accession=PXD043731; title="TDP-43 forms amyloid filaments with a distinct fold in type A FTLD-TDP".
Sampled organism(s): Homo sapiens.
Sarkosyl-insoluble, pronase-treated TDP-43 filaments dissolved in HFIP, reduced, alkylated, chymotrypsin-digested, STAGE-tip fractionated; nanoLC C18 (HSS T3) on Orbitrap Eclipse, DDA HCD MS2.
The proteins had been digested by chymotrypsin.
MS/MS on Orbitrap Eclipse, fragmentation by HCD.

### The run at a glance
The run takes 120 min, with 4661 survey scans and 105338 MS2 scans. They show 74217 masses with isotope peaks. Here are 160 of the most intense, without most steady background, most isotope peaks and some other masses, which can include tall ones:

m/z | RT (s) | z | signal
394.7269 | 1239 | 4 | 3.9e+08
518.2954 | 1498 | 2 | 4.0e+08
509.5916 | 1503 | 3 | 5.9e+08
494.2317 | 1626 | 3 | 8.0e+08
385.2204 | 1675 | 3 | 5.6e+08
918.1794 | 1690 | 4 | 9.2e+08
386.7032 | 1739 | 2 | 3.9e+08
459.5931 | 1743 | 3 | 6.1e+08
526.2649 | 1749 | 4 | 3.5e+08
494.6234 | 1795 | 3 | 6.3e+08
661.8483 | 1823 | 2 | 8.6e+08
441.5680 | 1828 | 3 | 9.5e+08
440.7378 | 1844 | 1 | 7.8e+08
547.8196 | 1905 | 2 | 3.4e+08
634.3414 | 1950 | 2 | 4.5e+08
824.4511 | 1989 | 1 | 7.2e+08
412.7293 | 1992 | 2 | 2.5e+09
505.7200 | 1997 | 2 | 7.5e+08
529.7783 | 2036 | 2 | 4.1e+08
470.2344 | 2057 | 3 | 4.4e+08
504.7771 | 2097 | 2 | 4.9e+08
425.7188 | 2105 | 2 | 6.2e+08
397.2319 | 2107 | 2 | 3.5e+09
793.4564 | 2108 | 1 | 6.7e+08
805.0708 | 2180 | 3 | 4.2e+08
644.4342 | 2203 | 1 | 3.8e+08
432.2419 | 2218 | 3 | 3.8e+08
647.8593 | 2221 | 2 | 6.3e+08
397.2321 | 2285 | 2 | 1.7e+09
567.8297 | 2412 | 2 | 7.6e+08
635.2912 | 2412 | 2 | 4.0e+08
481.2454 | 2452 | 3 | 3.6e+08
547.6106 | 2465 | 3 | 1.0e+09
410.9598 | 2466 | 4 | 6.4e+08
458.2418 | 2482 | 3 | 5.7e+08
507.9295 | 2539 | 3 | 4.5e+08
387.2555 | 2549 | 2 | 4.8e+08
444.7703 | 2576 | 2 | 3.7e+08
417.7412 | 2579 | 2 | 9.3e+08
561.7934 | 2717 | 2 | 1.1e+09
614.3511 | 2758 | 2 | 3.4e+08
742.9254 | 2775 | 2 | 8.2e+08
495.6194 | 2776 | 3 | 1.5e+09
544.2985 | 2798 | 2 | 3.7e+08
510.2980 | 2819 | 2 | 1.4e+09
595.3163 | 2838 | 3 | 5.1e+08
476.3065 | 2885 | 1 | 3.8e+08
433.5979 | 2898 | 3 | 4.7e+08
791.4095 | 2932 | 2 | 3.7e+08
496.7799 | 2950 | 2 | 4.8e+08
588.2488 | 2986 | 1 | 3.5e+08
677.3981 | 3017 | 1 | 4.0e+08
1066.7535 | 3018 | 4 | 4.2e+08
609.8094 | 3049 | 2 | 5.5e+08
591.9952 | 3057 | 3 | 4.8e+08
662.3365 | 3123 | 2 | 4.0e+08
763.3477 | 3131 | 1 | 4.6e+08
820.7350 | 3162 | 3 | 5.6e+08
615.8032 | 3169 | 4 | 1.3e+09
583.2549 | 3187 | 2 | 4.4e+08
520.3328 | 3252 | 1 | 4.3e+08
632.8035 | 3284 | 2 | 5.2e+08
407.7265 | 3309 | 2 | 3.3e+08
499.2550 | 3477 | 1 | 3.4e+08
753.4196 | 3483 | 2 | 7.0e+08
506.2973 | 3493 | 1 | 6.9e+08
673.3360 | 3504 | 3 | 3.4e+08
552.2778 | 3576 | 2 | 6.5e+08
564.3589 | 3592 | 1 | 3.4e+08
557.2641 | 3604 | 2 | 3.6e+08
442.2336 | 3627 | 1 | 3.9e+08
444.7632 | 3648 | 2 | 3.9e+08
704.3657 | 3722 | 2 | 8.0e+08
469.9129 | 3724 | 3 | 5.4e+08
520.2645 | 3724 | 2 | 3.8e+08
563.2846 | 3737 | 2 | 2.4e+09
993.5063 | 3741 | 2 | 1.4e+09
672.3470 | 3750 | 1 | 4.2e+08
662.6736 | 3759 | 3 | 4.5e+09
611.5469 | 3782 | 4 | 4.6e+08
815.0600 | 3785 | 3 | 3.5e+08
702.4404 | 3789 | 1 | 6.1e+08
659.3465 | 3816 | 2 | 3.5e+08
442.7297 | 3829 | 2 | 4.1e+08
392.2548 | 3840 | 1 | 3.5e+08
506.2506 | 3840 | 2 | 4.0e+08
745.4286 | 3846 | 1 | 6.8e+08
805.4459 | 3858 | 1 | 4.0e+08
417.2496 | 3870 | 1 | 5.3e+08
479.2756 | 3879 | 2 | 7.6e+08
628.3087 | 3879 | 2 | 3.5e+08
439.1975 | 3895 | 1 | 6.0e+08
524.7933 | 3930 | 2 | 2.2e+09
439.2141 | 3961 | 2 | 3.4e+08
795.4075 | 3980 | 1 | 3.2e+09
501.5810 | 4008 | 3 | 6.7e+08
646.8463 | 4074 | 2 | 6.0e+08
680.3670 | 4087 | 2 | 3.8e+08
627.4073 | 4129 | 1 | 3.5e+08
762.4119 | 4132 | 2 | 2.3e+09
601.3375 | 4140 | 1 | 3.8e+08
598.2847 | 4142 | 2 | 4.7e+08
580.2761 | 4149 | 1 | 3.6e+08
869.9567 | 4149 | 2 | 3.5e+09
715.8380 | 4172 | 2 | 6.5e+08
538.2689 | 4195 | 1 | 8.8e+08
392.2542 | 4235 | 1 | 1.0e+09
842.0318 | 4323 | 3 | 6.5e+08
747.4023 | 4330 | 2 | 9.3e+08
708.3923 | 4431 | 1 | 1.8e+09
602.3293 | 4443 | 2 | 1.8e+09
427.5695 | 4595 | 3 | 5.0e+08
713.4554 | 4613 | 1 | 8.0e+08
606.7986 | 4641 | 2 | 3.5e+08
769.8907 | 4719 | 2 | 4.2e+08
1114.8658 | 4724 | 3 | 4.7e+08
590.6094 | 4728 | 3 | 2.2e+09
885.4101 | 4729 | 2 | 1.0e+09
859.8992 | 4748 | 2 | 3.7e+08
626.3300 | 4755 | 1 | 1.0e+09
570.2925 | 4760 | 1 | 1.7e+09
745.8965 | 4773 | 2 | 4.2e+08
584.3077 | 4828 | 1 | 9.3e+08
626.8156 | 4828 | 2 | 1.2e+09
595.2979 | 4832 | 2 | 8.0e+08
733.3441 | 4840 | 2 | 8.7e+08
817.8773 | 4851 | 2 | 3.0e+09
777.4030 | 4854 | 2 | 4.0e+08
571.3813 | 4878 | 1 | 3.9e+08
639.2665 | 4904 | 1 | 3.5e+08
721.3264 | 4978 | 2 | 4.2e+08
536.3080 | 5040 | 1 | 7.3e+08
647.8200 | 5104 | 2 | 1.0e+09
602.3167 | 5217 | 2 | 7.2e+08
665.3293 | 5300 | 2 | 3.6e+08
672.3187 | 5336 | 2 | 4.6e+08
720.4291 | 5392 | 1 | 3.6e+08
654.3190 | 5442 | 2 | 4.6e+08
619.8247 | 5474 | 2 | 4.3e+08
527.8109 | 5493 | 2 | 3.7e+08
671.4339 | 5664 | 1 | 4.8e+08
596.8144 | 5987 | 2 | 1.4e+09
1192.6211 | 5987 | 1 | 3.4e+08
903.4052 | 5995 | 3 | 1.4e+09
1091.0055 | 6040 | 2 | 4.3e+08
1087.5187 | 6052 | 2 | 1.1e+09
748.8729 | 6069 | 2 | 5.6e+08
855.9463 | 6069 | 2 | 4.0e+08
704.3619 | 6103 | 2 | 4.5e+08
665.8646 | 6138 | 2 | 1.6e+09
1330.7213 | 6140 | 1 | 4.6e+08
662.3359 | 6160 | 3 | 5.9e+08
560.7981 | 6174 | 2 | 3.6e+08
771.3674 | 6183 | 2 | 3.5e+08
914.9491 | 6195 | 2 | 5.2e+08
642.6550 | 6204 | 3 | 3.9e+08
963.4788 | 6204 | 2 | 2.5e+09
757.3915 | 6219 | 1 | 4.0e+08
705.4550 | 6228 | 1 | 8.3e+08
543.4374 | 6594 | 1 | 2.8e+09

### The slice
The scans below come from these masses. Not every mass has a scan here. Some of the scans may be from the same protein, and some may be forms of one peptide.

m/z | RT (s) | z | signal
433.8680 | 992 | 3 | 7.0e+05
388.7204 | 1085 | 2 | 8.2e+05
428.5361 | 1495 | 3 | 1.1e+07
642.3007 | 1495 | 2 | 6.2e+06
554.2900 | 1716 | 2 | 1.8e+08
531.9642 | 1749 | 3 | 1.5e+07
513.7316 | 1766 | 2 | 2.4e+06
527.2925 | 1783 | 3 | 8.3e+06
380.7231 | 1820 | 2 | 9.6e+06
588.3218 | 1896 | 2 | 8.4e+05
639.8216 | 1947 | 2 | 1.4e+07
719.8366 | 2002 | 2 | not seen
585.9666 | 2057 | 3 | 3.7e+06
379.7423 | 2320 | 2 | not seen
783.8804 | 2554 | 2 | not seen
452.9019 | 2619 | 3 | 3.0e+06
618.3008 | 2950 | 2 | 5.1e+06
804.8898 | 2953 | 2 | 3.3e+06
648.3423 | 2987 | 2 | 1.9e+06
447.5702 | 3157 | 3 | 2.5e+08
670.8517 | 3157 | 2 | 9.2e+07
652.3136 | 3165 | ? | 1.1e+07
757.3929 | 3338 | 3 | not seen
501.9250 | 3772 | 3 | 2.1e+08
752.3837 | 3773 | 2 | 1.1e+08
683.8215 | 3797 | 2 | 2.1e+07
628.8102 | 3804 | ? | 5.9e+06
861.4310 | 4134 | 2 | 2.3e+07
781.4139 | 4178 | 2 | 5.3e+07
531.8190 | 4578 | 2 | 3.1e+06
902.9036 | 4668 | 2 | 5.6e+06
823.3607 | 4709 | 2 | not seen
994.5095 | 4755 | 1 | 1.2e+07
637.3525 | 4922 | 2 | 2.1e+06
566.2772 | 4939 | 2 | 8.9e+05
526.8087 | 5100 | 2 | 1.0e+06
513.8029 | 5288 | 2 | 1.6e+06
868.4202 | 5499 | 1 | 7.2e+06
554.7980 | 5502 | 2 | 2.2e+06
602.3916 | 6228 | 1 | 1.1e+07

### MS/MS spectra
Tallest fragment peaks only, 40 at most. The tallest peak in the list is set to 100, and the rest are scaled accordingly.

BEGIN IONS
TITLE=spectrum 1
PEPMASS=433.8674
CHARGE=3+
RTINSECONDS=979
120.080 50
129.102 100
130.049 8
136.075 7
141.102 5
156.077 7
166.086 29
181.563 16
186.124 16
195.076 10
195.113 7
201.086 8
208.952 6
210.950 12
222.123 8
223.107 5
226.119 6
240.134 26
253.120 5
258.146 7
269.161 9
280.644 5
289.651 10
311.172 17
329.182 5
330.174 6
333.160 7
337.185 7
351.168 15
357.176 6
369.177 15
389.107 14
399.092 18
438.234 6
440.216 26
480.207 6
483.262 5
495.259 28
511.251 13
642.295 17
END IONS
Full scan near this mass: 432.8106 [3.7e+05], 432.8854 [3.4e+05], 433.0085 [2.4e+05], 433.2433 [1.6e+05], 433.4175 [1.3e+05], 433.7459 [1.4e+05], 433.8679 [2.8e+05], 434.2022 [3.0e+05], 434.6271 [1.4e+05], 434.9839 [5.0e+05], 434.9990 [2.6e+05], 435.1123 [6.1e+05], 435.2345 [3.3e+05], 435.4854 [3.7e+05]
Candidate: EKEAAEM(+15.99)GKGSF [very strong, 99%]
Source protein: Elongation factor 1-alpha 1 (EEF1A1, P68104) (or a close relative)
Fragment assignments: 120.080 Imm-F, 166.086 y1, 495.259 y5, 240.134 b2-18, 440.216 b4-18, 642.295 y6, 311.172 KEA-18 internal, 369.177 b3-18, 511.251 b5-18, 258.146 b2, 333.160 M(+15.99)GK internal, 438.234 y4, 329.182 KEA internal, 253.120 y2

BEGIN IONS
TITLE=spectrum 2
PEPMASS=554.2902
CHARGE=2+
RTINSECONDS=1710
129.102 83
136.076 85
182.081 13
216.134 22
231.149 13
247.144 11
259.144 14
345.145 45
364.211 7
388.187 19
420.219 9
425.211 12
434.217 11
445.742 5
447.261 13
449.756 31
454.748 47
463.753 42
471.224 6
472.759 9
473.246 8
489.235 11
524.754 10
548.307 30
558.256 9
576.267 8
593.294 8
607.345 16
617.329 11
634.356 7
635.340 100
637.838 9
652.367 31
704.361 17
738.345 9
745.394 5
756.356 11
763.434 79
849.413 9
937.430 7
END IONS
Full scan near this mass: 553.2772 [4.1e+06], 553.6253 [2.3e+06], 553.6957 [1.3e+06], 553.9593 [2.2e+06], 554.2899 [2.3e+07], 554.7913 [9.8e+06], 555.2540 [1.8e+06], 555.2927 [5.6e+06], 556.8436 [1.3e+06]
Candidate: K(+42.05)FETSKYY [weak, 45%]; KFETSK(+42.05)YY [very weak, 15%]
Source protein: Elongation factor 1-alpha 1 (EEF1A1, P68104) (or a close relative), if the peptide is right
Fragment assignments (first sequence): 635.340 b5, 136.076 Imm-Y, 763.434 b6, 454.748 b7-18^2+, 345.145 y2, 463.753 b7^2+, 548.307 b4, 216.134 SK internal, 607.345 a5, 447.261 b3, 182.081 y1, 617.329 b5-18, 937.430 y7

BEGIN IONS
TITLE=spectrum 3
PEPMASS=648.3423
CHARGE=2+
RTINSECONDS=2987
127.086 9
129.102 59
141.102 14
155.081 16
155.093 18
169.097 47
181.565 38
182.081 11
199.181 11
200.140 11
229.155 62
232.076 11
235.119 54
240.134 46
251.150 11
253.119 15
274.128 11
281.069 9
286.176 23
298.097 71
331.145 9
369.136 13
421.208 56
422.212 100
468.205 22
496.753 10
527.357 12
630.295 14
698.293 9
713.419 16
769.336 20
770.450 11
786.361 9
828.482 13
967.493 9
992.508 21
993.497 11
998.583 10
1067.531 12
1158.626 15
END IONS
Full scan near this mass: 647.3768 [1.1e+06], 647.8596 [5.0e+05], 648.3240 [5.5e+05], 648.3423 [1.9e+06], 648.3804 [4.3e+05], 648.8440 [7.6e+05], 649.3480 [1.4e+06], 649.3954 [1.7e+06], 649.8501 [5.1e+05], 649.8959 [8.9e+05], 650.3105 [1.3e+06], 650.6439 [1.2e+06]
Candidate: HC(+57.02)AVETAKLGPL [very strong, 99%]
Source protein: Mitochondrial dicarboxylate carrier (SLC25A10, Q9UBX3)
Fragment assignments: 298.097 b2, 229.155 y2, 286.176 y3, 468.205 b4, 992.508 b9-18, 769.336 b7, 1158.626 y11, 828.482 y8, 369.136 b3, 527.357 y5, 1067.531 b10, 993.497 b9-17, 496.753 b9-18^2+, 998.583 y10, 331.145 C(+57.02)AV internal, 698.293 b6

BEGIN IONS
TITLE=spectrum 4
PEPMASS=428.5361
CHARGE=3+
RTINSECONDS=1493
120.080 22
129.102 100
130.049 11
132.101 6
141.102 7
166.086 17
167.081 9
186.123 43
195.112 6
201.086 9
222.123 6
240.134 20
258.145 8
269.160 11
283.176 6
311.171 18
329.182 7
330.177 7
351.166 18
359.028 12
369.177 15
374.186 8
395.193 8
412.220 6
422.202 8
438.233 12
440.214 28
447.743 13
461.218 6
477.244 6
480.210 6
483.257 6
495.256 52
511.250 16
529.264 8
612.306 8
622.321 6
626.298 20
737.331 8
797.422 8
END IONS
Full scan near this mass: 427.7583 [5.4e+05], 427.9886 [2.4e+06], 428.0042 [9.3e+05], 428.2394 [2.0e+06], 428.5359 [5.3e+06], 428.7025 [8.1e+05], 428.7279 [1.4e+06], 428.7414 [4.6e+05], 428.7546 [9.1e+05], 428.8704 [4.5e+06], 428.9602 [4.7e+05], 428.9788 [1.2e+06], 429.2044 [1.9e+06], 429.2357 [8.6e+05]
Against scan 1, this peptide measures about 15.99 Da lighter. Recurring here: that scan's b2, y1, y4 and y5. Moved by the same mass: scan 1's y6 to 626.298.
Candidate: EKEAAEMGKGSF [very strong, 99%]
Source protein: Elongation factor 1-alpha 1 (EEF1A1, P68104) (or a close relative)
Fragment assignments: 495.256 y5, 440.214 b4-18, 120.080 Imm-F, 626.298 y6, 240.134 b2-18, 311.171 KEA-18 internal, 166.086 y1, 511.250 b5-18, 369.177 b3-18, 438.233 y4, 258.145 b2, 374.186 MGKG internal, 737.331 y7-18, 529.264 b5, 330.177 GKGS internal, 329.182 KEA internal, 477.244 y5-18

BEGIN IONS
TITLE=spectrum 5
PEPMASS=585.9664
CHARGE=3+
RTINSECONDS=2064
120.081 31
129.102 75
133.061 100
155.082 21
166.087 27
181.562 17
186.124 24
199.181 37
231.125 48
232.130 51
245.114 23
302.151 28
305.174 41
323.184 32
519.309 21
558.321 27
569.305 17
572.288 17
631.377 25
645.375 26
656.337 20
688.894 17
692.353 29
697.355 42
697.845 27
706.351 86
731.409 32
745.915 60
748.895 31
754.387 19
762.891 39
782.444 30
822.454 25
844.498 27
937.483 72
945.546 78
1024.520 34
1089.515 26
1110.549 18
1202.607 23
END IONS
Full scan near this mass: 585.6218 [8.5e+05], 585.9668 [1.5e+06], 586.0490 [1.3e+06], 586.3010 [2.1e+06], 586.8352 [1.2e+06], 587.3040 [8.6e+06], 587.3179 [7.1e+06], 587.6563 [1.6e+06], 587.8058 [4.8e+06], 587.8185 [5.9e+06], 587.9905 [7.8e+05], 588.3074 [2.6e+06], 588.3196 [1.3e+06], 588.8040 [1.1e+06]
Candidate: GKHPVSC(+57.02)KDTPGFIVN [strong, 90%]
Source protein: Hydroxyacyl-coenzyme A dehydrogenase, mitochondrial (HADH, Q16836)
Fragment assignments: 133.061 y1, 706.351 b13^2+, 232.130 y2, 697.355 b13-18^2+, 305.174 b3-18, 762.891 b14^2+, 323.184 b3, 120.081 Imm-F, 302.151 PGF internal, 697.845 b13-17^2+, 186.124 b2, 519.309 b5, 754.387 b14-17^2+, 1110.549 b10, 572.288 PVSC(+57.02)K internal

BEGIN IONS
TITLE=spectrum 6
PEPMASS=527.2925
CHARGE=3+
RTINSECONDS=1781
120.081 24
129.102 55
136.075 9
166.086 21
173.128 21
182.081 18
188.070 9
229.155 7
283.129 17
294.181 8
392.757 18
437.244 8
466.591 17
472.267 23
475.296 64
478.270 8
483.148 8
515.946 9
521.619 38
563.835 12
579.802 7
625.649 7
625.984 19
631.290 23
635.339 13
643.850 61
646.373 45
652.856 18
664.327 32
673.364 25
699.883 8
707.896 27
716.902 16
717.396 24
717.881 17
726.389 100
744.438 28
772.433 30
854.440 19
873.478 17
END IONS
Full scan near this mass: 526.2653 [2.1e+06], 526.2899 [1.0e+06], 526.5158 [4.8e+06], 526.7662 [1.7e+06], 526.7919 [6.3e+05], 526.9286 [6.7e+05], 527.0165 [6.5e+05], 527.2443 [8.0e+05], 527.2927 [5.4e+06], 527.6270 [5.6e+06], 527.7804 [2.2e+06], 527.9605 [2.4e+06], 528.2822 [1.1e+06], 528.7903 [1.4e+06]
Candidate: KC(+57.02)GGIDKR(+28.03)TIEKF [moderate, 65%]; KC(+57.02)GGIDK(+28.03)RTIEKF [very weak, 25%]
Source protein: Elongation factor 1-alpha 1 (EEF1A1, P68104) (or a close relative)
Fragment assignments (first sequence): 726.389 y12^2+, 475.296 y7^2+, 643.850 b11^2+, 646.373 y11^2+, 521.619 precursor-17^3+, 707.896 b12^2+, 120.081 Imm-F, 631.290 b6, 472.267 b8^2+, 166.086 y1, 717.881 y12-17^2+, 635.339 b11-17^2+, 294.181 y2

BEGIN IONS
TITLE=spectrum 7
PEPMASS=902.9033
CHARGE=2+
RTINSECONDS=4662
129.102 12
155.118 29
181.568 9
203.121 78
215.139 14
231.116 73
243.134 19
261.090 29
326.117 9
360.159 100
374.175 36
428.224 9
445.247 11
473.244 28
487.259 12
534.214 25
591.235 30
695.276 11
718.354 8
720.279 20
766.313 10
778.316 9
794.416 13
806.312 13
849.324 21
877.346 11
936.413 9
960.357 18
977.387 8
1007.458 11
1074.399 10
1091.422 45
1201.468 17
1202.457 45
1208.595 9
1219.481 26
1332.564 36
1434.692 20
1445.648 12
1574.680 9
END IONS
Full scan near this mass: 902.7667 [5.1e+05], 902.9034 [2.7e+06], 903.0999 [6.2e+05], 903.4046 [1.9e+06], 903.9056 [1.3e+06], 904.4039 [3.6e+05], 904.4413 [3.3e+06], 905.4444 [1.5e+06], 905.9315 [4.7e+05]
Candidate: VMELLQNQEEGHAC(+57.02)F [very strong, 99%]
Source protein: Enhancer of mRNA-decapping protein 4 (EDC4, Q6P2E9)
Fragment assignments: 360.159 b3, 203.121 a2, 231.116 b2, 1091.422 y9, 1202.457 y10-17, 374.175 MEL internal, 1332.564 y11, 591.235 y5, 261.090 ME internal, 473.244 b4, 1219.481 y10, 534.214 y4, 849.324 y7, 720.279 y6, 243.134 EL internal, 960.357 y8-17, 1201.468 y10-18, 215.139 EL-28 internal, 487.259 MELL internal, 1445.648 y12, 445.247 a4, 1074.399 y9-17, 1574.680 y13, 326.117 y2, 977.387 y8

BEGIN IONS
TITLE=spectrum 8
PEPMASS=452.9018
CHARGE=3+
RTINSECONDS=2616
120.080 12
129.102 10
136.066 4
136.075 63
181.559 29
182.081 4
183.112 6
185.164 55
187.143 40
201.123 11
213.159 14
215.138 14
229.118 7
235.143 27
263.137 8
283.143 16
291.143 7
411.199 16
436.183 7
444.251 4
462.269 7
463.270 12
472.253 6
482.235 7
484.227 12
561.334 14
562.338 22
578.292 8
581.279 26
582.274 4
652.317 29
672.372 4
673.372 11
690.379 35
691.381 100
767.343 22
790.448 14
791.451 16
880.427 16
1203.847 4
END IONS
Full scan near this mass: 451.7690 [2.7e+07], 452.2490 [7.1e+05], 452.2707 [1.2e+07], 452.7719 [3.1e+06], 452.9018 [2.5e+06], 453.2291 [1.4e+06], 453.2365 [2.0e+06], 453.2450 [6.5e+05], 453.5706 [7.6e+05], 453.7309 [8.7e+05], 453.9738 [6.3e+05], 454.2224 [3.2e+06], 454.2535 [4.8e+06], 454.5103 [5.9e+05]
Candidate: YVTIIDAPGHRD [very strong, 99%]
Source protein: Elongation factor 1-alpha 1 (EEF1A1, P68104) (or a close relative)
Fragment assignments: 136.075 Imm-Y, 652.317 y6, 235.143 a2, 581.279 y5, 767.343 y7, 880.427 y8, 484.227 y4, 263.137 b2, 291.143 y5^2+

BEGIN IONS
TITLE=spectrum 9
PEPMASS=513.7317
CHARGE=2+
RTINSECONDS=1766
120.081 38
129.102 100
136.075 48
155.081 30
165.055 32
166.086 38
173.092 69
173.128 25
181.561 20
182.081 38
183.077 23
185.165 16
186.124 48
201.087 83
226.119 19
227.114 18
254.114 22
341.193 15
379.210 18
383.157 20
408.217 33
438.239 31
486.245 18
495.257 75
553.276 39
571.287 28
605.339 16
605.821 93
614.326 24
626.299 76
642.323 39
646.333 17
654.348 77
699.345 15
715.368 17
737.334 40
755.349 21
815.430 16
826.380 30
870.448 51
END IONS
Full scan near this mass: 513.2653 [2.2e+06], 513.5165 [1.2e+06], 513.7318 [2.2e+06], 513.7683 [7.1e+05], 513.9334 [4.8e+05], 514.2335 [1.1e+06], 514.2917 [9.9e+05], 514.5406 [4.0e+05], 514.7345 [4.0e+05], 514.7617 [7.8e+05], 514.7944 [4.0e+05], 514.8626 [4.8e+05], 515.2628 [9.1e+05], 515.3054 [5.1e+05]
Relative to scan 4, this peptide measures about 257.14 Da lighter. Shared peaks include that scan's y1, y4, y5 and y6.
Candidate: EAAEMGKGSF [very strong, 99%]
Source protein: Elongation factor 1-alpha 1 (EEF1A1, P68104) (or a close relative)
Fragment assignments: 201.087 b2, 626.299 y6, 495.257 y5, 173.092 a2, 737.334 y7-18, 120.081 Imm-F, 166.086 y1, 438.239 y4, 826.380 y8, 183.077 b2-18, 254.114 b3-18, 755.349 y7, 383.157 b4-18

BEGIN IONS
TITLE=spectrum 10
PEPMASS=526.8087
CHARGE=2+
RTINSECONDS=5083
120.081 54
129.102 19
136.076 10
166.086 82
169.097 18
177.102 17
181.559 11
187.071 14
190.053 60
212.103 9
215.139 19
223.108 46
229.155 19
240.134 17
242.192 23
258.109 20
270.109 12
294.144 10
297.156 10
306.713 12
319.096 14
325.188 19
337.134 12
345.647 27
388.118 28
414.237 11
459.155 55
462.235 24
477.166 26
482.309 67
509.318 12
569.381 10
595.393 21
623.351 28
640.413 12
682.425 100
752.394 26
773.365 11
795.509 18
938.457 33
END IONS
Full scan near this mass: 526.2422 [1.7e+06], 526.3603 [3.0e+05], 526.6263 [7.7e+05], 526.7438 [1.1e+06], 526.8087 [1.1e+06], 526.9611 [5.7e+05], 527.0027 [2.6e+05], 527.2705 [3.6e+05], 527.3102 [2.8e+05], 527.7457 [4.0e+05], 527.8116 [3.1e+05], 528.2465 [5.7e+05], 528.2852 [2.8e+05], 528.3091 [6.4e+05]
Candidate: EGAISIPRLP [very strong, 99%]
Source protein: Tripartite motif-containing protein 14 (TRIM14, Q14142)
Fragment assignments: 682.425 y6, 482.309 y4, 595.393 y5, 258.109 b3, 229.155 y2, 795.509 y7, 187.071 b2
Looks chimeric with: RKLLEGEETRLSF, charge 3, m/z 526.63; its peaks: 166.086 y1, 623.351 y5, 640.413 b5, 752.394 y6, 938.457 y8

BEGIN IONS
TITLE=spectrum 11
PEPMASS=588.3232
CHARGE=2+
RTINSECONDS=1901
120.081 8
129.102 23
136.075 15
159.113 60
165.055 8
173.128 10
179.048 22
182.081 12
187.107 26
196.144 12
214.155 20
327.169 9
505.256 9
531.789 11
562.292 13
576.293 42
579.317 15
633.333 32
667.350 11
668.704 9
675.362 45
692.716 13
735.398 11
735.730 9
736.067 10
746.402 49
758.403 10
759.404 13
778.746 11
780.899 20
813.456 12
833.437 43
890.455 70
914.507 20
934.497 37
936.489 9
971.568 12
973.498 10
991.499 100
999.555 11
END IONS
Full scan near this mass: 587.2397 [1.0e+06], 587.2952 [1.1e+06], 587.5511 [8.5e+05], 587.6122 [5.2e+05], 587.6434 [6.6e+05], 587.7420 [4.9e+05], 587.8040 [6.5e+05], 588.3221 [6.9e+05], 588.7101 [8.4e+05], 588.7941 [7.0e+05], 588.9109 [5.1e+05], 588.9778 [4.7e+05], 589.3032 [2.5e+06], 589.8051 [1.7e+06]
Candidate: QITSIANATTR [very strong, 99%]
Source protein: Hydroxyacyl-coenzyme A dehydrogenase, mitochondrial (HADH, Q16836)
Fragment assignments: 746.402 y7, 833.437 y8, 934.497 y9, 633.333 y6, 214.155 a2, 579.317 precursor-18^2+, 562.292 y5

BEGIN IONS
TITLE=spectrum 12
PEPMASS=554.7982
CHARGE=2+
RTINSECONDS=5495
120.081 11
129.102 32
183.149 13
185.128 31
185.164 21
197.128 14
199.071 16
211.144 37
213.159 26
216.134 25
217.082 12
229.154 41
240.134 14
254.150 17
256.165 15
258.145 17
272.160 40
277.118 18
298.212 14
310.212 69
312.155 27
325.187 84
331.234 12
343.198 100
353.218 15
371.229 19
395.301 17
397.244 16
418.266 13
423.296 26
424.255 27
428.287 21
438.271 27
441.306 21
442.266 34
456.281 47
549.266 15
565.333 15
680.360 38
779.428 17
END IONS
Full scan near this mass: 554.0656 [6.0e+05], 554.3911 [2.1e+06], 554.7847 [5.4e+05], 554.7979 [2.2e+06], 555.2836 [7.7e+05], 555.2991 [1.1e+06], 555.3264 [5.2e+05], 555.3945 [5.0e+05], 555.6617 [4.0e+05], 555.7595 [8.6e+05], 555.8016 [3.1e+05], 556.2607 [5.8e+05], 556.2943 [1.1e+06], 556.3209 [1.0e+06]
Candidate: ESLVDFSKAL [very strong, 99%]
Source protein: Hydroxyacyl-coenzyme A dehydrogenase, mitochondrial (HADH, Q16836)
Fragment assignments: 680.360 y6, 185.128 y2-18, 312.155 b3-18, 779.428 y7, 199.071 b2-18, 565.333 y5, 418.266 y4, 217.082 b2, 331.234 y3, 120.081 Imm-F

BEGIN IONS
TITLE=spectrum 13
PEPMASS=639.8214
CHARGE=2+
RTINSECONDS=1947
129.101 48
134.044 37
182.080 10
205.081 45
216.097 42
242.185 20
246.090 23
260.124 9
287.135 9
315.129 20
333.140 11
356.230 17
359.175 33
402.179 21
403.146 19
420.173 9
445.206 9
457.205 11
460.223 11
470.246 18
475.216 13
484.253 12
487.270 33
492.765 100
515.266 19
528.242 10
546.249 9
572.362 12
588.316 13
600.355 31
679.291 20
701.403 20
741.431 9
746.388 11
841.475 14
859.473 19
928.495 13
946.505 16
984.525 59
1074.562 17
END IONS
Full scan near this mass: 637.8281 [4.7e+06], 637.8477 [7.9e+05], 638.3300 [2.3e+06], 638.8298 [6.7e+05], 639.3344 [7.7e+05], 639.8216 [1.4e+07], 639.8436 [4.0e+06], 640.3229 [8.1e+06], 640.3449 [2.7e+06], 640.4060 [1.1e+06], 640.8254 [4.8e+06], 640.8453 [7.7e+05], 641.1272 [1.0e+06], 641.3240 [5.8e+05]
Candidate: IKNMITGTSQAD [very strong, 99%]
Source protein: Elongation factor 1-alpha 1 (EEF1A1, P68104) (or a close relative)
Fragment assignments: 205.081 y2, 216.097 SQ internal, 134.044 y1, 487.270 b4, 359.175 NMI internal, 600.355 b5, 246.090 NM internal, 315.129 y3-18, 242.185 b2, 679.291 y7, 701.403 b6, 859.473 b8, 403.146 y4-17, 470.246 b4-17, 1074.562 b10, 356.230 b3, 946.505 b9, 928.495 b9-18, 572.362 a5, 333.140 y3, 460.223 NMIT internal, 287.135 SQA internal, 260.124 TGT internal, 420.173 y4

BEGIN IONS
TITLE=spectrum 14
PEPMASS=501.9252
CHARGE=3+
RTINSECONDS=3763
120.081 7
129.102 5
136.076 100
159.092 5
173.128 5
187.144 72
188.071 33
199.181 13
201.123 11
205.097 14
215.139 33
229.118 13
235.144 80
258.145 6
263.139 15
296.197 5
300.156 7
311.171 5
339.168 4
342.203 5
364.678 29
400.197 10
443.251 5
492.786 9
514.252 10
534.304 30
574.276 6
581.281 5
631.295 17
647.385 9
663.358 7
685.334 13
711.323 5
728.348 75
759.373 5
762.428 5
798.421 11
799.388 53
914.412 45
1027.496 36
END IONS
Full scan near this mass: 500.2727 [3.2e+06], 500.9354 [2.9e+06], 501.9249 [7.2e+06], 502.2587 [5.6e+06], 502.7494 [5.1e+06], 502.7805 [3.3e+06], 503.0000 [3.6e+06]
Relative to scan 8, this peptide measures about 147.07 Da heavier. The peaks in common include scan 8's b2. Moved by the same mass, divided by the ion's charge: that scan's y4 to 631.295 (y5 here), y5 to 728.348 (y6 here), y5^2+ to 364.678 (y6^2+ here), y6 to 799.388 (y7 here), y7 to 914.412 (y8 here).
Candidate: YVTIIDAPGHRDF [very strong, 99%]
Source protein: Elongation factor 1-alpha 1 (EEF1A1, P68104) (or a close relative)
Fragment assignments: 136.076 Imm-Y, 235.144 a2, 728.348 y6, 187.144 TI-28 internal, 799.388 y7, 914.412 y8, 1027.496 y9, 215.139 TI internal, 364.678 y6^2+, 631.295 y5, 263.139 b2, 229.118 ID internal, 201.123 VT internal, 400.197 y7^2+, 514.252 y9^2+, 120.081 Imm-F, 300.156 IDA internal, 574.276 y4, 443.251 TIID internal, 342.203 IID internal, 711.323 y6-17, 173.128 VT-28 internal

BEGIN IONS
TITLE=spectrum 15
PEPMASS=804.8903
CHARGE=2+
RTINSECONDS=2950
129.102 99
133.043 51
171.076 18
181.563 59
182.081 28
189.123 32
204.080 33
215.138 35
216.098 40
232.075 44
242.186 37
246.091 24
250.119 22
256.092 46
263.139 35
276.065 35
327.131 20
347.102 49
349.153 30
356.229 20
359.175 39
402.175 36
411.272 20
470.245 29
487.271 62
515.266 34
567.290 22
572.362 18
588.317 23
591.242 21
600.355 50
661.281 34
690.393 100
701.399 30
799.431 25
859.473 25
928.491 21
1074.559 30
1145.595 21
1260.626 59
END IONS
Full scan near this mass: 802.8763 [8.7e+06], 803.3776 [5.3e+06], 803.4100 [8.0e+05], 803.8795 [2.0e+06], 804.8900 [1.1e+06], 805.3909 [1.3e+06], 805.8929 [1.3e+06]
Compared with scan 13, this peptide measures about 330.14 Da heavier. Shared peaks include scan 13's b2, b3, b4, b5, b6, b8 and b10.
Candidate: IKNMITGTSQADC(+57.02)AV [very strong, 99%]
Source protein: Elongation factor 1-alpha 1 (EEF1A1, P68104) (or a close relative)
Fragment assignments: 487.271 b4, 1260.626 b12, 133.043 Imm-C(cam), 600.355 b5, 347.102 ADC(+57.02) internal, 359.175 NMI internal, 242.186 b2, 189.123 y2, 349.153 y3, 701.399 b6, 1074.559 b10, 470.245 b4-17, 859.473 b8, 1145.595 b11, 928.491 b9-18, 356.229 b3, 572.362 a5

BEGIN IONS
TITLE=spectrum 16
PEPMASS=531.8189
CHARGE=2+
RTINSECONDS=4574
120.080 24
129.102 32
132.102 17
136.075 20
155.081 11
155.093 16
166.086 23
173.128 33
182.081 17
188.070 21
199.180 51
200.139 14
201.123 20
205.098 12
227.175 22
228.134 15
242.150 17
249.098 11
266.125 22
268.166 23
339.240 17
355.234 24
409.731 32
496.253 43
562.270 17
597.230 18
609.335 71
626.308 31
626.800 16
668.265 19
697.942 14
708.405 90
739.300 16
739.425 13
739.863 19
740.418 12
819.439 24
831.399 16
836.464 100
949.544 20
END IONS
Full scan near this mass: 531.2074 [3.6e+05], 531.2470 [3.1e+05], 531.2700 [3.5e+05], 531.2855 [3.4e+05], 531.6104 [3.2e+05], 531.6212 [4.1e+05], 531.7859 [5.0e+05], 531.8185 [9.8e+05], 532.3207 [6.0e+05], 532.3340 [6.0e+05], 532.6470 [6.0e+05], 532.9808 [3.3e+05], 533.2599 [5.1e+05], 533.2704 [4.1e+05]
Candidate: LLQVLSSRF [strong, 85%]
Fragment assignments: 836.464 y7, 708.405 y6, 609.335 y5, 199.180 a2, 496.253 y4, 173.128 LS-28 internal, 409.731 y7-18^2+, 819.439 y7-17, 355.234 b3, 120.080 Imm-F, 166.086 y1, 227.175 b2, 949.544 y8, 201.123 LS internal, 242.150 LQ internal, 228.134 QV internal, 200.139 QV-28 internal

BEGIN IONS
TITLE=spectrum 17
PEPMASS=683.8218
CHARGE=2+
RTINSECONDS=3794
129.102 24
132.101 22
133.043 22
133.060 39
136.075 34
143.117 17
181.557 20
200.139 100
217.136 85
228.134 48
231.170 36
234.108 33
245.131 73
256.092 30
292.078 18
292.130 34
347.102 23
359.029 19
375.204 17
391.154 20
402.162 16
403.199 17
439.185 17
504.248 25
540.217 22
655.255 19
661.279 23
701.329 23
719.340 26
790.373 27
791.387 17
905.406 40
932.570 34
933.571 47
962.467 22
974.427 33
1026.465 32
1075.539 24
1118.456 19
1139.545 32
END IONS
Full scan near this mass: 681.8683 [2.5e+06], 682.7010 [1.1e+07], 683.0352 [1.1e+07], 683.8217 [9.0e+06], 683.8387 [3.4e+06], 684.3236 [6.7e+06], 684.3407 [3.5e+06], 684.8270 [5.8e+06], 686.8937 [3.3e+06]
Candidate: MITGTSQADC(+57.02)AVL [very strong, 99%]
Source protein: Elongation factor 1-alpha 1 (EEF1A1, P68104) (or a close relative)
Fragment assignments: 217.136 a2, 245.131 b2, 905.406 b9, 231.170 y2, 790.373 b8, 719.340 b7, 504.248 b5, 701.329 b7-18, 347.102 ADC(+57.02) internal, 133.043 Imm-C(cam), 132.101 y1, 1118.456 b11-18, 403.199 b4, 375.204 a4, 402.162 SQAD internal

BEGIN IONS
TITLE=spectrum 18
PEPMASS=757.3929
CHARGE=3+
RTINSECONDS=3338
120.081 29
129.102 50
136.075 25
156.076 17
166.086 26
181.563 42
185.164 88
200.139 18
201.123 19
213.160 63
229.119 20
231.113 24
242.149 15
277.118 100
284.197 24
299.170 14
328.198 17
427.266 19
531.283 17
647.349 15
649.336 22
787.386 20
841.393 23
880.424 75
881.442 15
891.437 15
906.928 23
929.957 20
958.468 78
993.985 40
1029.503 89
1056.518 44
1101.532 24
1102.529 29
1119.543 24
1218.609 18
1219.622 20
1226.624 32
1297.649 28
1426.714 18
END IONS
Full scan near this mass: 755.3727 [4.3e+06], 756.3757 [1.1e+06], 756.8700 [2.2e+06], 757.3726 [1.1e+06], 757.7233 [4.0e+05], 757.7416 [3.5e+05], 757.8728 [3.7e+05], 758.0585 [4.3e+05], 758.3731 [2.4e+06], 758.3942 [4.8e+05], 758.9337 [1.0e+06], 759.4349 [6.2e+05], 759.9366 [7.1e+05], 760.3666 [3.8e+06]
Candidate: IVAAGVGEFEAGISKNGQTREH [strong, 90%]
Source protein: Elongation factor 1-alpha 1 (EEF1A1, P68104) (or a close relative)
Fragment assignments: 277.118 EF internal, 1029.503 y20^2+, 185.164 a2, 958.468 y18^2+, 880.424 y16^2+, 213.160 b2, 1056.518 y9, 993.985 y19^2+, 1226.624 y11, 120.081 Imm-F, 284.197 b3, 841.393 y7, 649.336 y12^2+, 787.386 y14^2+, 929.957 y17^2+, 201.123 IS internal, 1426.714 y13, 156.076 y1, 242.149 VAA internal, 299.170 VAAG internal

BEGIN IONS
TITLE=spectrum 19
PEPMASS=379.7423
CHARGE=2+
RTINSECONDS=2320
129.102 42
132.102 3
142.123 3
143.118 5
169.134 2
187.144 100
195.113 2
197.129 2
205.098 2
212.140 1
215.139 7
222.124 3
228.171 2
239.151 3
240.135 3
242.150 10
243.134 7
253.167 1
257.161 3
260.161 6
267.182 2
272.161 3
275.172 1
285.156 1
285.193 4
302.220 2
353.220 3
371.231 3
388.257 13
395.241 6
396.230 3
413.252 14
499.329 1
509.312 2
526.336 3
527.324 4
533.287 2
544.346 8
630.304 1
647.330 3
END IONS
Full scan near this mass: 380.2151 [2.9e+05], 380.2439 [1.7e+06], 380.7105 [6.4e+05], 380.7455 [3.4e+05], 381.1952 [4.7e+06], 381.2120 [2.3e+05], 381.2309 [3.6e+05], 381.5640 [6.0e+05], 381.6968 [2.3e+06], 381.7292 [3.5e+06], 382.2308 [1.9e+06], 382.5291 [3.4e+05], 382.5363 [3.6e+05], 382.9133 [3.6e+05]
Candidate: TLGVKQL [very strong, 99%]
Source protein: Elongation factor 1-alpha 1 (EEF1A1, P68104) (or a close relative)
Fragment assignments: 187.144 a2, 413.252 GVKQ internal, 388.257 y3, 242.150 y2-18, 544.346 y5, 243.134 y2-17, 215.139 b2, 260.161 y2, 285.193 GVK internal, 527.324 y5-17, 257.161 KQ internal, 353.220 b4-18, 272.161 b3, 371.231 b4, 132.102 y1, 228.171 VK internal, 197.129 b2-18, 499.329 b5

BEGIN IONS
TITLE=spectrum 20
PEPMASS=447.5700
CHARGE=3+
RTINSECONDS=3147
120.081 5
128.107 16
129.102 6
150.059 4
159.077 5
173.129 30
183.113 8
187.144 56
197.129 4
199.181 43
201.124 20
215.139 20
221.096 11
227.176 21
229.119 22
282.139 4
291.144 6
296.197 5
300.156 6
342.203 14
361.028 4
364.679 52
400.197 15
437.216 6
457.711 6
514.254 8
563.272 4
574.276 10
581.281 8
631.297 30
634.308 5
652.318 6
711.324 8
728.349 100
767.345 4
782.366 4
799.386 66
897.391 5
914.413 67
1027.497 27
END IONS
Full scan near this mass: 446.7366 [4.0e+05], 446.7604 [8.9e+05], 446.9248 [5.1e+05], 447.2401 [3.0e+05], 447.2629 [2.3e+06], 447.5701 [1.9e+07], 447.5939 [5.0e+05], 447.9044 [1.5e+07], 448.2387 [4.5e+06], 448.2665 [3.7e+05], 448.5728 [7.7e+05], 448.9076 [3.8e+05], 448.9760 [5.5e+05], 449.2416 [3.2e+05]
Compared with scan 14, the neutral mass is about 163.07 Da lighter. Recurring here: that scan's y5, y6, y6^2+, y7, y7^2+, y8, y9 and y9^2+.
Candidate: VTIIDAPGHRDF [very strong, 99%]
Source protein: Elongation factor 1-alpha 1 (EEF1A1, P68104) (or a close relative)
Fragment assignments: 728.349 y6, 914.413 y8, 799.386 y7, 187.144 TI-28 internal, 364.679 y6^2+, 199.181 II-28 internal, 631.297 y5, 173.129 a2, 1027.497 y9, 229.119 ID internal, 227.176 II internal, 201.124 b2, 215.139 TI internal, 400.197 y7^2+, 342.203 IID internal, 574.276 y4, 711.324 y6-17, 183.113 b2-18, 514.254 y9^2+, 437.216 y3, 457.711 y8^2+, 300.156 IDA internal, 897.391 y8-17, 120.081 Imm-F, 296.197 b3-18, 563.272 PGHRD internal, 197.129 TI-18 internal, 782.366 y7-17

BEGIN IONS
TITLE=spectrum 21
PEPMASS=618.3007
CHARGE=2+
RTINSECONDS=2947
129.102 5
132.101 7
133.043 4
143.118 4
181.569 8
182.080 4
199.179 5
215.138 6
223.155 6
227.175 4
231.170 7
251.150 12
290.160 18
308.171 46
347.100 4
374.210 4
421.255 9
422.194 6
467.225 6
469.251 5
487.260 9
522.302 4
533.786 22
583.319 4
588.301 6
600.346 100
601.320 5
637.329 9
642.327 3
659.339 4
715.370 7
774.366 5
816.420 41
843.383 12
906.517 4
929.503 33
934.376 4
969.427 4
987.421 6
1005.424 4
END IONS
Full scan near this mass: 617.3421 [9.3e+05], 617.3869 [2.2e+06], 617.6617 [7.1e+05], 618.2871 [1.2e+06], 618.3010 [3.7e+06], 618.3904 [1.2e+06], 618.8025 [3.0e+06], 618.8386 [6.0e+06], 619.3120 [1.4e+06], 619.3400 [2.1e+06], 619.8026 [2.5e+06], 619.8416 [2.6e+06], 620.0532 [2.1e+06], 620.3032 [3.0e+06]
Relative to scan 17, the neutral mass is about 131.04 Da lighter. The peaks in common include scan 17's y1 and y2. Moved by the same mass: scan 17's b7 to 588.301 (b6 here), b8 to 659.339 (b7 here), b9 to 774.366 (b8 here).
Candidate: ITGTSQADC(+57.02)AVL [strong, 90%]
Source protein: Elongation factor 1-alpha 1 (EEF1A1, P68104) (or a close relative)
Fragment assignments: 231.170 y2, 132.101 y1, 588.301 b6, 987.421 b10-18, 215.138 b2, 774.366 b8, 133.043 Imm-C(cam), 1005.424 b10, 659.339 b7, 934.376 b9

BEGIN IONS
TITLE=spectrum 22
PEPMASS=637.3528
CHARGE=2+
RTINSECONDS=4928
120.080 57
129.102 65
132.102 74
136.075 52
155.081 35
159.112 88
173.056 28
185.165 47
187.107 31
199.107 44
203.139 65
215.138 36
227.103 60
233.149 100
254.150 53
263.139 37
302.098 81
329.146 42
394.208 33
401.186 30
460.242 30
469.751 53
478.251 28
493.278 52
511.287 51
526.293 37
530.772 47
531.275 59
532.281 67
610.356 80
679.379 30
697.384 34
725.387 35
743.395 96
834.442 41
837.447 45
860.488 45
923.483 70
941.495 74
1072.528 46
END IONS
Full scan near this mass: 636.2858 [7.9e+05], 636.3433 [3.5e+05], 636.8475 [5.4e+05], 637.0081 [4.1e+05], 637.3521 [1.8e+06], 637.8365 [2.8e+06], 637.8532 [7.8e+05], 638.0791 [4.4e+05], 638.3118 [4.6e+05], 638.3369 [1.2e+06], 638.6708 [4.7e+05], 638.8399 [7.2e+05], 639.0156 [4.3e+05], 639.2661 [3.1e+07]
Candidate: SVPGVGTVVSGTTL [strong, 90%]
Source protein: GTP-binding protein 1 (GTPBP1, O00178)
Fragment assignments: 233.149 y2, 159.112 a2, 132.102 y1, 254.150 VPG internal, 511.287 PGVGTV internal, 834.442 y9, 215.138 y2-18, 697.384 b8, 187.107 b2, 679.379 b8-18, 460.242 y5-18, 478.251 y5
Looks chimeric with: DGELTKVPTMAL, charge 2, m/z 637.84; its peaks: 173.056 b2, 203.139 y2, 302.098 b3, 532.281 y5, 743.395 b7, 860.488 y8, 941.495 b9, 1072.528 b10

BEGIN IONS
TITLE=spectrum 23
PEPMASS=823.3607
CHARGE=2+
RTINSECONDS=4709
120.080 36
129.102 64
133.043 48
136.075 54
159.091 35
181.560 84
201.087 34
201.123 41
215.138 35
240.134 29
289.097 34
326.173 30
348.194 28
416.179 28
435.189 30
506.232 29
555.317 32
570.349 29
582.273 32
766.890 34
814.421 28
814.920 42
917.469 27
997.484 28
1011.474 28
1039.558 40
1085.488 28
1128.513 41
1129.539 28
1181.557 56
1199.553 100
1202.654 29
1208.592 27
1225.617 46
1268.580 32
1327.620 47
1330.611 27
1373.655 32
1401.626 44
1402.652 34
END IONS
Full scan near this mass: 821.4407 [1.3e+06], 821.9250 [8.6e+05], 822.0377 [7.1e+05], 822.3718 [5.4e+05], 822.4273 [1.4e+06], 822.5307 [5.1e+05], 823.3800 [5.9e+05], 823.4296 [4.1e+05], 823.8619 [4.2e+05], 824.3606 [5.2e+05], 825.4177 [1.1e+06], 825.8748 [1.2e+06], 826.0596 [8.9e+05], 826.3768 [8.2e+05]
Candidate: ASC(+57.02)GAAC(+57.02)C(+57.02)THPLDLL [strong, 90%]
Source protein: Mitochondrial dicarboxylate carrier (SLC25A10, Q9UBX3)
Fragment assignments: 1199.553 y10, 1181.557 y10-18, 133.043 Imm-C(cam), 1327.620 y12, 1128.513 y9, 570.349 y5

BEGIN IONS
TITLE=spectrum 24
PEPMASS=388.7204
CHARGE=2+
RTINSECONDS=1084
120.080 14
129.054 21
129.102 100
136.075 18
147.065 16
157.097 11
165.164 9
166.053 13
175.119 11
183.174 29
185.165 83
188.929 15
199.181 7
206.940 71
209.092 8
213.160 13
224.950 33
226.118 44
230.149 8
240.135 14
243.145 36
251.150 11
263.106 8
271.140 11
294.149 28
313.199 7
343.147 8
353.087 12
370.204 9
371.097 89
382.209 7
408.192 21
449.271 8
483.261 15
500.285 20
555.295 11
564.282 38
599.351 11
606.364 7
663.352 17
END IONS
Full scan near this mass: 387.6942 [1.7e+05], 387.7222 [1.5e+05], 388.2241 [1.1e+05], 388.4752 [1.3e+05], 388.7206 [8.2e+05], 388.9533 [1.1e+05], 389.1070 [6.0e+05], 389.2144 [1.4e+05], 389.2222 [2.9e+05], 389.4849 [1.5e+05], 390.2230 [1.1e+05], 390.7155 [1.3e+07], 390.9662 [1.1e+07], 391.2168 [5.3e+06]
Candidate: IVGVNKM(+15.99) [very strong, 99%]
Source protein: Elongation factor 1-alpha 1 (EEF1A1, P68104) (or a close relative)
Fragment assignments: 185.165 a2, 564.282 y5, 294.149 y2, 408.192 y3, 500.285 y5-64, 663.352 y6, 166.053 y1, 213.160 b2, 271.140 GVN internal, 599.351 y6-64, 230.149 y2-64

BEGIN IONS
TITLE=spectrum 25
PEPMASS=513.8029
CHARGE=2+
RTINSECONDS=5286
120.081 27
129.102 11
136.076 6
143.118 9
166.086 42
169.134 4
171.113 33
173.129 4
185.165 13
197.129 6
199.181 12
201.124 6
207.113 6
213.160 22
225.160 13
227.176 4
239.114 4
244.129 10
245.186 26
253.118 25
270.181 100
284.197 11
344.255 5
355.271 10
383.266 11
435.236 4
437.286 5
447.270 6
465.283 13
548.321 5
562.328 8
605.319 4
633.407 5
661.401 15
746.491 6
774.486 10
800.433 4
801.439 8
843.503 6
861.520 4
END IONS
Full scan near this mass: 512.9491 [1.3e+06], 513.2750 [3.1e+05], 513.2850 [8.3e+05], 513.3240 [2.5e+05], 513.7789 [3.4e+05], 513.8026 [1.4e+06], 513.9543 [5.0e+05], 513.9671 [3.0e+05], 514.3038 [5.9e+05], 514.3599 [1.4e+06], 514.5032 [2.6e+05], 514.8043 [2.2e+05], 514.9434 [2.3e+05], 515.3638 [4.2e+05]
Candidate: LLTHPVLSF [very strong, 99%]
Source protein: Enhancer of mRNA-decapping protein 4 (EDC4, Q6P2E9)
Fragment assignments: 166.086 y1, 120.081 Imm-F, 253.118 y2, 661.401 b6, 465.283 b4, 199.181 a2, 774.486 b7, 843.503 b8-18, 447.270 b4-18, 746.491 a7, 437.286 a4, 633.407 a6, 861.520 b8, 227.176 b2, 800.433 y7, 435.236 THPV internal

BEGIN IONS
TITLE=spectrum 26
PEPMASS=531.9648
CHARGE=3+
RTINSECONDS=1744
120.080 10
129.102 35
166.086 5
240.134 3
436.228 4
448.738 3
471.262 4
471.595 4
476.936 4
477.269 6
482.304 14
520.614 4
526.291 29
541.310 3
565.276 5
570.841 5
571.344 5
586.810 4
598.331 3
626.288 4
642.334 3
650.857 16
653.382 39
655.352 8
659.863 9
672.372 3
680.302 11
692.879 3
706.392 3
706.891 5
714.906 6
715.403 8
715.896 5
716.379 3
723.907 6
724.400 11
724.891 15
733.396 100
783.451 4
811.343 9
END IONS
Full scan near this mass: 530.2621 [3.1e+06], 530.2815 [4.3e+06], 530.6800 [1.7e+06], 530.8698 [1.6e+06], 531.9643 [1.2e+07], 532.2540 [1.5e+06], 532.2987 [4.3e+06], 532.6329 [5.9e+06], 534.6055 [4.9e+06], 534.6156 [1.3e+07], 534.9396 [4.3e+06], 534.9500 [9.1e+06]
Candidate: KC(+57.02)GGIDK(+42.05)RTIEKF [very weak, 35%]
Source protein: Elongation factor 1-alpha 1 (EEF1A1, P68104) (or a close relative), if the peptide is right
Fragment assignments: 733.396 y12^2+, 653.382 y11^2+, 526.291 precursor-17^3+, 650.857 b11^2+, 724.891 y12-17^2+, 482.304 y7^2+, 120.080 Imm-F, 715.403 b12^2+ iso1, 714.906 b12^2+, 166.086 y1, 706.891 b12-17^2+ iso1, 706.392 b12-17^2+

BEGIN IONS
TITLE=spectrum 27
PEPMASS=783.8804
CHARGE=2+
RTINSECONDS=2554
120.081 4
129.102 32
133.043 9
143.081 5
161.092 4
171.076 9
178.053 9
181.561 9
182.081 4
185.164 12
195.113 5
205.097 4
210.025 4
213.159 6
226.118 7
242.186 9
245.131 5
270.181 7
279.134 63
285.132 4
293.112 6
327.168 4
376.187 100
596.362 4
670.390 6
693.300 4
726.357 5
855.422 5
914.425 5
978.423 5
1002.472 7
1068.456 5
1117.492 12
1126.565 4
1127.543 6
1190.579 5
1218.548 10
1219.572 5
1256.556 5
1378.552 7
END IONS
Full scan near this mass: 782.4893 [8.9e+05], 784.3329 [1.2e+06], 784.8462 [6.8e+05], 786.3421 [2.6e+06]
Candidate: IVGVNKM(+15.99)DSTEPPY as its M+1 isotope [strong, 90%]
Source protein: Elongation factor 1-alpha 1 (EEF1A1, P68104) (or a close relative)
Fragment assignments: 376.187 y3, 279.134 y2, 185.164 a2, 242.186 a3, 270.181 b3, 213.159 b2, 195.113 PP internal, 1190.579 b11, 182.081 y1, 693.300 y6

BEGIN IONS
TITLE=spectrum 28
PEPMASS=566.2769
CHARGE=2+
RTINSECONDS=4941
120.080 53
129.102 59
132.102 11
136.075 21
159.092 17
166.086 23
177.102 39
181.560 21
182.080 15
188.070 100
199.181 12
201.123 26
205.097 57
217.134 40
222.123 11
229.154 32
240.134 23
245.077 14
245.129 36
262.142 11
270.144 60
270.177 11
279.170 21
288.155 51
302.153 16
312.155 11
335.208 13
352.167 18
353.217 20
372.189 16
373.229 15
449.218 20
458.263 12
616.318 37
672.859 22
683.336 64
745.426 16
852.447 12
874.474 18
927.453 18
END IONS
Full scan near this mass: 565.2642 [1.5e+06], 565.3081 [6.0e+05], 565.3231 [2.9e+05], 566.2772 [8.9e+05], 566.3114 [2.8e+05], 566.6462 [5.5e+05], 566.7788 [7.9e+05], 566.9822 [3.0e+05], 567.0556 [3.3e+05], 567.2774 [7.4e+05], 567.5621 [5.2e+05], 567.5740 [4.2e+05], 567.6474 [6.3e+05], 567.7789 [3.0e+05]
Candidate: KQDPDVPFW [very strong, 99%]
Source protein: Enhancer of mRNA-decapping protein 4 (EDC4, Q6P2E9)
Fragment assignments: 683.336 b6, 205.097 y1, 120.080 Imm-F, 240.134 b2-17, 449.218 y3, 352.167 y2, 927.453 b8, 159.092 Imm-W, 372.189 b3, 312.155 PDV internal

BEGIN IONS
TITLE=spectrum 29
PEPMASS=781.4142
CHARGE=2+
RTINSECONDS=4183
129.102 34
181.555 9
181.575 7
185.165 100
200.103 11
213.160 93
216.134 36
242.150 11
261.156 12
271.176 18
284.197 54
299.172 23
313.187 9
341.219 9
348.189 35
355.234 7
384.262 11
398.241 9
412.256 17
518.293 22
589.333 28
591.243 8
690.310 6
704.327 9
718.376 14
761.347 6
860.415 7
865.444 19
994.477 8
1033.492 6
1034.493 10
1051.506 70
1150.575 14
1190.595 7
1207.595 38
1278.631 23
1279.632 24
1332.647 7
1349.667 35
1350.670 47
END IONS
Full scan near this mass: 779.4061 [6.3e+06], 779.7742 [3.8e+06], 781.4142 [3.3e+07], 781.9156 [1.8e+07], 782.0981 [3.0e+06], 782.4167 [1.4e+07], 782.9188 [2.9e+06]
Relative to scan 18, the neutral mass is about 708.34 Da lighter. The peaks in common include scan 18's b2 and b3. Moved by the same mass: scan 18's y11 to 518.293 (y5 here), y13 to 718.376 (y7 here).
Candidate: IVAAGVGEFEAGISKN [very strong, 99%]
Source protein: Elongation factor 1-alpha 1 (EEF1A1, P68104) (or a close relative)
Fragment assignments: 185.165 a2, 213.160 b2, 1051.506 y10, 284.197 b3, 1350.670 y14 iso1, 1207.595 y12, 216.134 SK internal, 1349.667 y14, 348.189 y3, 589.333 y6, 1279.632 y13 iso1, 1278.631 y13, 299.172 VAAG internal, 518.293 y5, 865.444 y8, 412.256 b5, 1150.575 y11, 718.376 y7, 261.156 y2, 200.103 AAG internal, 242.150 VAA internal, 384.262 a5, 994.477 y9, 355.234 b4, 1332.647 y14-17, 1033.492 y10-18

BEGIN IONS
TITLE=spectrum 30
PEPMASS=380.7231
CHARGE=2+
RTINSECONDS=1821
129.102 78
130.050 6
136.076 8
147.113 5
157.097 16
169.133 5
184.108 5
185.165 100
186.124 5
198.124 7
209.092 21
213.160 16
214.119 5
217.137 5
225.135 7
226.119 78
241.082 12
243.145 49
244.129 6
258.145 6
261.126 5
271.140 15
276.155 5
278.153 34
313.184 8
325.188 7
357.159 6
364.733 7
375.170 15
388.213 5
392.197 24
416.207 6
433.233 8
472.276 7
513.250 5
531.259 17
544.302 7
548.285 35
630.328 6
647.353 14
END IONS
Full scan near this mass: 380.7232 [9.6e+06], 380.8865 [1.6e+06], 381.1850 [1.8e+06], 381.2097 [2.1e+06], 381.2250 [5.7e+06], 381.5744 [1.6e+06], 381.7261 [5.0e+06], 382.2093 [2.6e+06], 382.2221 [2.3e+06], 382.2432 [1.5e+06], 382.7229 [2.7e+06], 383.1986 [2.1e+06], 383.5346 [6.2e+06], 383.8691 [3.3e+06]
Relative to scan 24, this peptide measures about 15.99 Da lighter. Shared peaks include that scan's b2. Moved by the same mass: that scan's y2 to 278.153, y3 to 392.197, y5 to 548.285, y6 to 647.353.
Candidate: IVGVNKM [very strong, 99%]
Source protein: Elongation factor 1-alpha 1 (EEF1A1, P68104) (or a close relative)
Fragment assignments: 185.165 a2, 548.285 y5, 278.153 y2, 392.197 y3, 531.259 y5-17, 213.160 b2, 271.140 GVN internal, 375.170 y3-17, 647.353 y6, 630.328 y6-17, 261.126 y2-17

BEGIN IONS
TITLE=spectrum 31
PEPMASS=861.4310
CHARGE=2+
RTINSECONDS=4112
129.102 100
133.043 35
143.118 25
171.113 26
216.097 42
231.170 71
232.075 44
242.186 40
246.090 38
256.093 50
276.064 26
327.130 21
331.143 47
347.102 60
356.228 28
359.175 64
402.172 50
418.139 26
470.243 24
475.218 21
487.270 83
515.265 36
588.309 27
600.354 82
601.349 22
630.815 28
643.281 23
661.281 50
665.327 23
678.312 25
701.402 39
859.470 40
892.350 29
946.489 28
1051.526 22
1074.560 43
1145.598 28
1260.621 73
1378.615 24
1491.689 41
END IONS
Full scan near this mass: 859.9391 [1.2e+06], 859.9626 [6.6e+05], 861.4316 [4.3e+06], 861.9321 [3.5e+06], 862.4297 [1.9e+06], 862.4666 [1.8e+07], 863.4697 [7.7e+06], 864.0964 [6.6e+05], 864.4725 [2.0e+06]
Compared with scan 15, the neutral mass is about 113.08 Da heavier. Shared peaks include scan 15's b3, b4, b5, b6, b8, b10, b11 and b12.
Candidate: IKNMITGTSQADC(+57.02)AVL [very strong, 99%]
Source protein: Elongation factor 1-alpha 1 (EEF1A1, P68104) (or a close relative)
Fragment assignments: 487.270 b4, 600.354 b5, 1260.621 b12, 231.170 y2, 359.175 NMI internal, 347.102 ADC(+57.02) internal, 331.143 C(+57.02)AV internal, 232.075 C(+57.02)A internal, 1074.560 b10, 216.097 SQ internal, 1491.689 b14, 242.186 b2, 859.470 b8, 701.402 b6, 246.090 NM internal, 133.043 Imm-C(cam), 630.815 b12^2+, 356.228 b3, 1145.598 b11, 418.139 ADC(+57.02)A internal, 276.064 DC(+57.02) internal, 171.113 AV internal, 143.118 AV-28 internal, 470.243 b4-17

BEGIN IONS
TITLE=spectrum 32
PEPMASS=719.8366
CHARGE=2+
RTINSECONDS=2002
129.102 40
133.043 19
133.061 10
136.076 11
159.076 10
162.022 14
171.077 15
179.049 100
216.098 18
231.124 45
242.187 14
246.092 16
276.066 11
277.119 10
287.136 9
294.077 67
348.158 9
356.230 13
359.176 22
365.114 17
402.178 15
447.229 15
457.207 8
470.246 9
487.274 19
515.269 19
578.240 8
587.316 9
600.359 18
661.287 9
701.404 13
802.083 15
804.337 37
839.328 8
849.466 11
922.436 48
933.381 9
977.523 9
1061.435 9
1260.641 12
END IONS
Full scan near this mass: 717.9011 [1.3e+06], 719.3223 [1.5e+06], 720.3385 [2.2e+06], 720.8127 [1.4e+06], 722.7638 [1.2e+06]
Compared with scan 13, the neutral mass is about 160.03 Da heavier. The peaks in common include that scan's b2, b3, b4, b5 and b6. Moved by the same mass: that scan's y1 to 294.077 (y2 here), y2 to 365.114 (y3 here), y7 to 839.328 (y8 here).
Candidate: IKNMITGTSQADC(+57.02) [very strong, 99%]
Source protein: Elongation factor 1-alpha 1 (EEF1A1, P68104) (or a close relative)
Fragment assignments: 179.049 y1, 294.077 y2, 359.176 NMI internal, 133.043 Imm-C(cam), 487.274 b4, 600.359 b5, 365.114 y3, 242.187 b2, 701.404 b6, 356.230 b3, 1260.641 b12, 276.066 y2-18, 470.246 b4-17, 287.136 SQA internal, 839.328 y8

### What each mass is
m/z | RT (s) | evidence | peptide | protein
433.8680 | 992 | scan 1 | EKEAAEM(+15.99)GKGSF | EEF1A1 (or a close relative)
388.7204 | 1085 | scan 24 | IVGVNKM(+15.99) | EEF1A1 (or a close relative)
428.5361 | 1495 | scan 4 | EKEAAEMGKGSF | EEF1A1 (or a close relative)
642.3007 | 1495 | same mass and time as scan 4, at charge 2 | EKEAAEMGKGSF | EEF1A1 (or a close relative)
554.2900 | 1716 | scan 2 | K(+42.05)FETSKYY (only a guess) | EEF1A1 (or a close relative), if the peptide is right
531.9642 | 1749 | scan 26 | KC(+57.02)GGIDK(+42.05)RTIEKF (only a guess) | EEF1A1 (or a close relative), if the peptide is right
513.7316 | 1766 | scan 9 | EAAEMGKGSF | EEF1A1 (or a close relative)
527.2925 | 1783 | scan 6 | KC(+57.02)GGIDKR(+28.03)TIEKF (site uncertain) | EEF1A1 (or a close relative)
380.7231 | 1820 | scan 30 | IVGVNKM | EEF1A1 (or a close relative)
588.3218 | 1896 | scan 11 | QITSIANATTR | HADH
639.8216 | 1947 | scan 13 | IKNMITGTSQAD | EEF1A1 (or a close relative)
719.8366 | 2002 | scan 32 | IKNMITGTSQADC(+57.02) | EEF1A1 (or a close relative)
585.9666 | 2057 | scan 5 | GKHPVSC(+57.02)KDTPGFIVN | HADH
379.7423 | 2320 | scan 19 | TLGVKQL | EEF1A1 (or a close relative)
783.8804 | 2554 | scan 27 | IVGVNKM(+15.99)DSTEPPY as its M+1 isotope | EEF1A1 (or a close relative)
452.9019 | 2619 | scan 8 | YVTIIDAPGHRD | EEF1A1 (or a close relative)
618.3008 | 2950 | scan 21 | ITGTSQADC(+57.02)AVL | EEF1A1 (or a close relative)
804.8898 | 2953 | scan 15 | IKNMITGTSQADC(+57.02)AV | EEF1A1 (or a close relative)
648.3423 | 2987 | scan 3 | HC(+57.02)AVETAKLGPL | SLC25A10
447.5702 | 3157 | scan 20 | VTIIDAPGHRDF | EEF1A1 (or a close relative)
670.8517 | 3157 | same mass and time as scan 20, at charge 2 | VTIIDAPGHRDF | EEF1A1 (or a close relative)
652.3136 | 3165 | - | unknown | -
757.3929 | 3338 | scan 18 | IVAAGVGEFEAGISKNGQTREH | EEF1A1 (or a close relative)
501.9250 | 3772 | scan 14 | YVTIIDAPGHRDF | EEF1A1 (or a close relative)
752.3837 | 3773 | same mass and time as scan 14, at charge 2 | YVTIIDAPGHRDF | EEF1A1 (or a close relative)
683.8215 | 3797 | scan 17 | MITGTSQADC(+57.02)AVL | EEF1A1 (or a close relative)
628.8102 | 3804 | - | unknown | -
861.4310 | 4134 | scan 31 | IKNMITGTSQADC(+57.02)AVL | EEF1A1 (or a close relative)
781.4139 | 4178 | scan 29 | IVAAGVGEFEAGISKN | EEF1A1 (or a close relative)
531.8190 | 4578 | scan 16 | LLQVLSSRF | -
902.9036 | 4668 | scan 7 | VMELLQNQEEGHAC(+57.02)F | EDC4
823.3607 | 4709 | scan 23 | ASC(+57.02)GAAC(+57.02)C(+57.02)THPLDLL | SLC25A10
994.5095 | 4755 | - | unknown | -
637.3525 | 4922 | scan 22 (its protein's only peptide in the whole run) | SVPGVGTVVSGTTL | GTPBP1 (rests on one peptide)
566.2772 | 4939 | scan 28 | KQDPDVPFW | EDC4
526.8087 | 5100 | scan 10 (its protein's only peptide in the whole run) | EGAISIPRLP | TRIM14 (rests on one peptide)
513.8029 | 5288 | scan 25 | LLTHPVLSF | EDC4
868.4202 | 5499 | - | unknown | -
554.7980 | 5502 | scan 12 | ESLVDFSKAL | HADH
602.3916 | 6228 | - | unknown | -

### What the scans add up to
- Scans 1, 4, 6, 8, 9, 13, 14, 15, 17, 18, 19, 20, 21, 24, 27, 29, 30, 31 and 32: 17 peptides of Elongation factor 1-alpha 1 (EEF1A1, P68104). These scans cover residues 30-54, 86-136 and 142-162 of its 462 residues. Each could also come from a close relative. Scans 2 and 26 may belong here too.
- Scans 3 and 23: 2 peptides of Mitochondrial dicarboxylate carrier (SLC25A10, Q9UBX3). These scans cover residues 16-30 and 239-250 of its 287 residues.
- Scans 5, 11 and 12: 3 peptides of Hydroxyacyl-coenzyme A dehydrogenase, mitochondrial (HADH, Q16836). These scans cover residues 152-162 and 195-220 of its 314 residues.
- Scans 7, 25 and 28: 3 peptides of Enhancer of mRNA-decapping protein 4 (EDC4, Q6P2E9). These scans cover residues 359-367, 433-447 and 454-462 of its 1401 residues.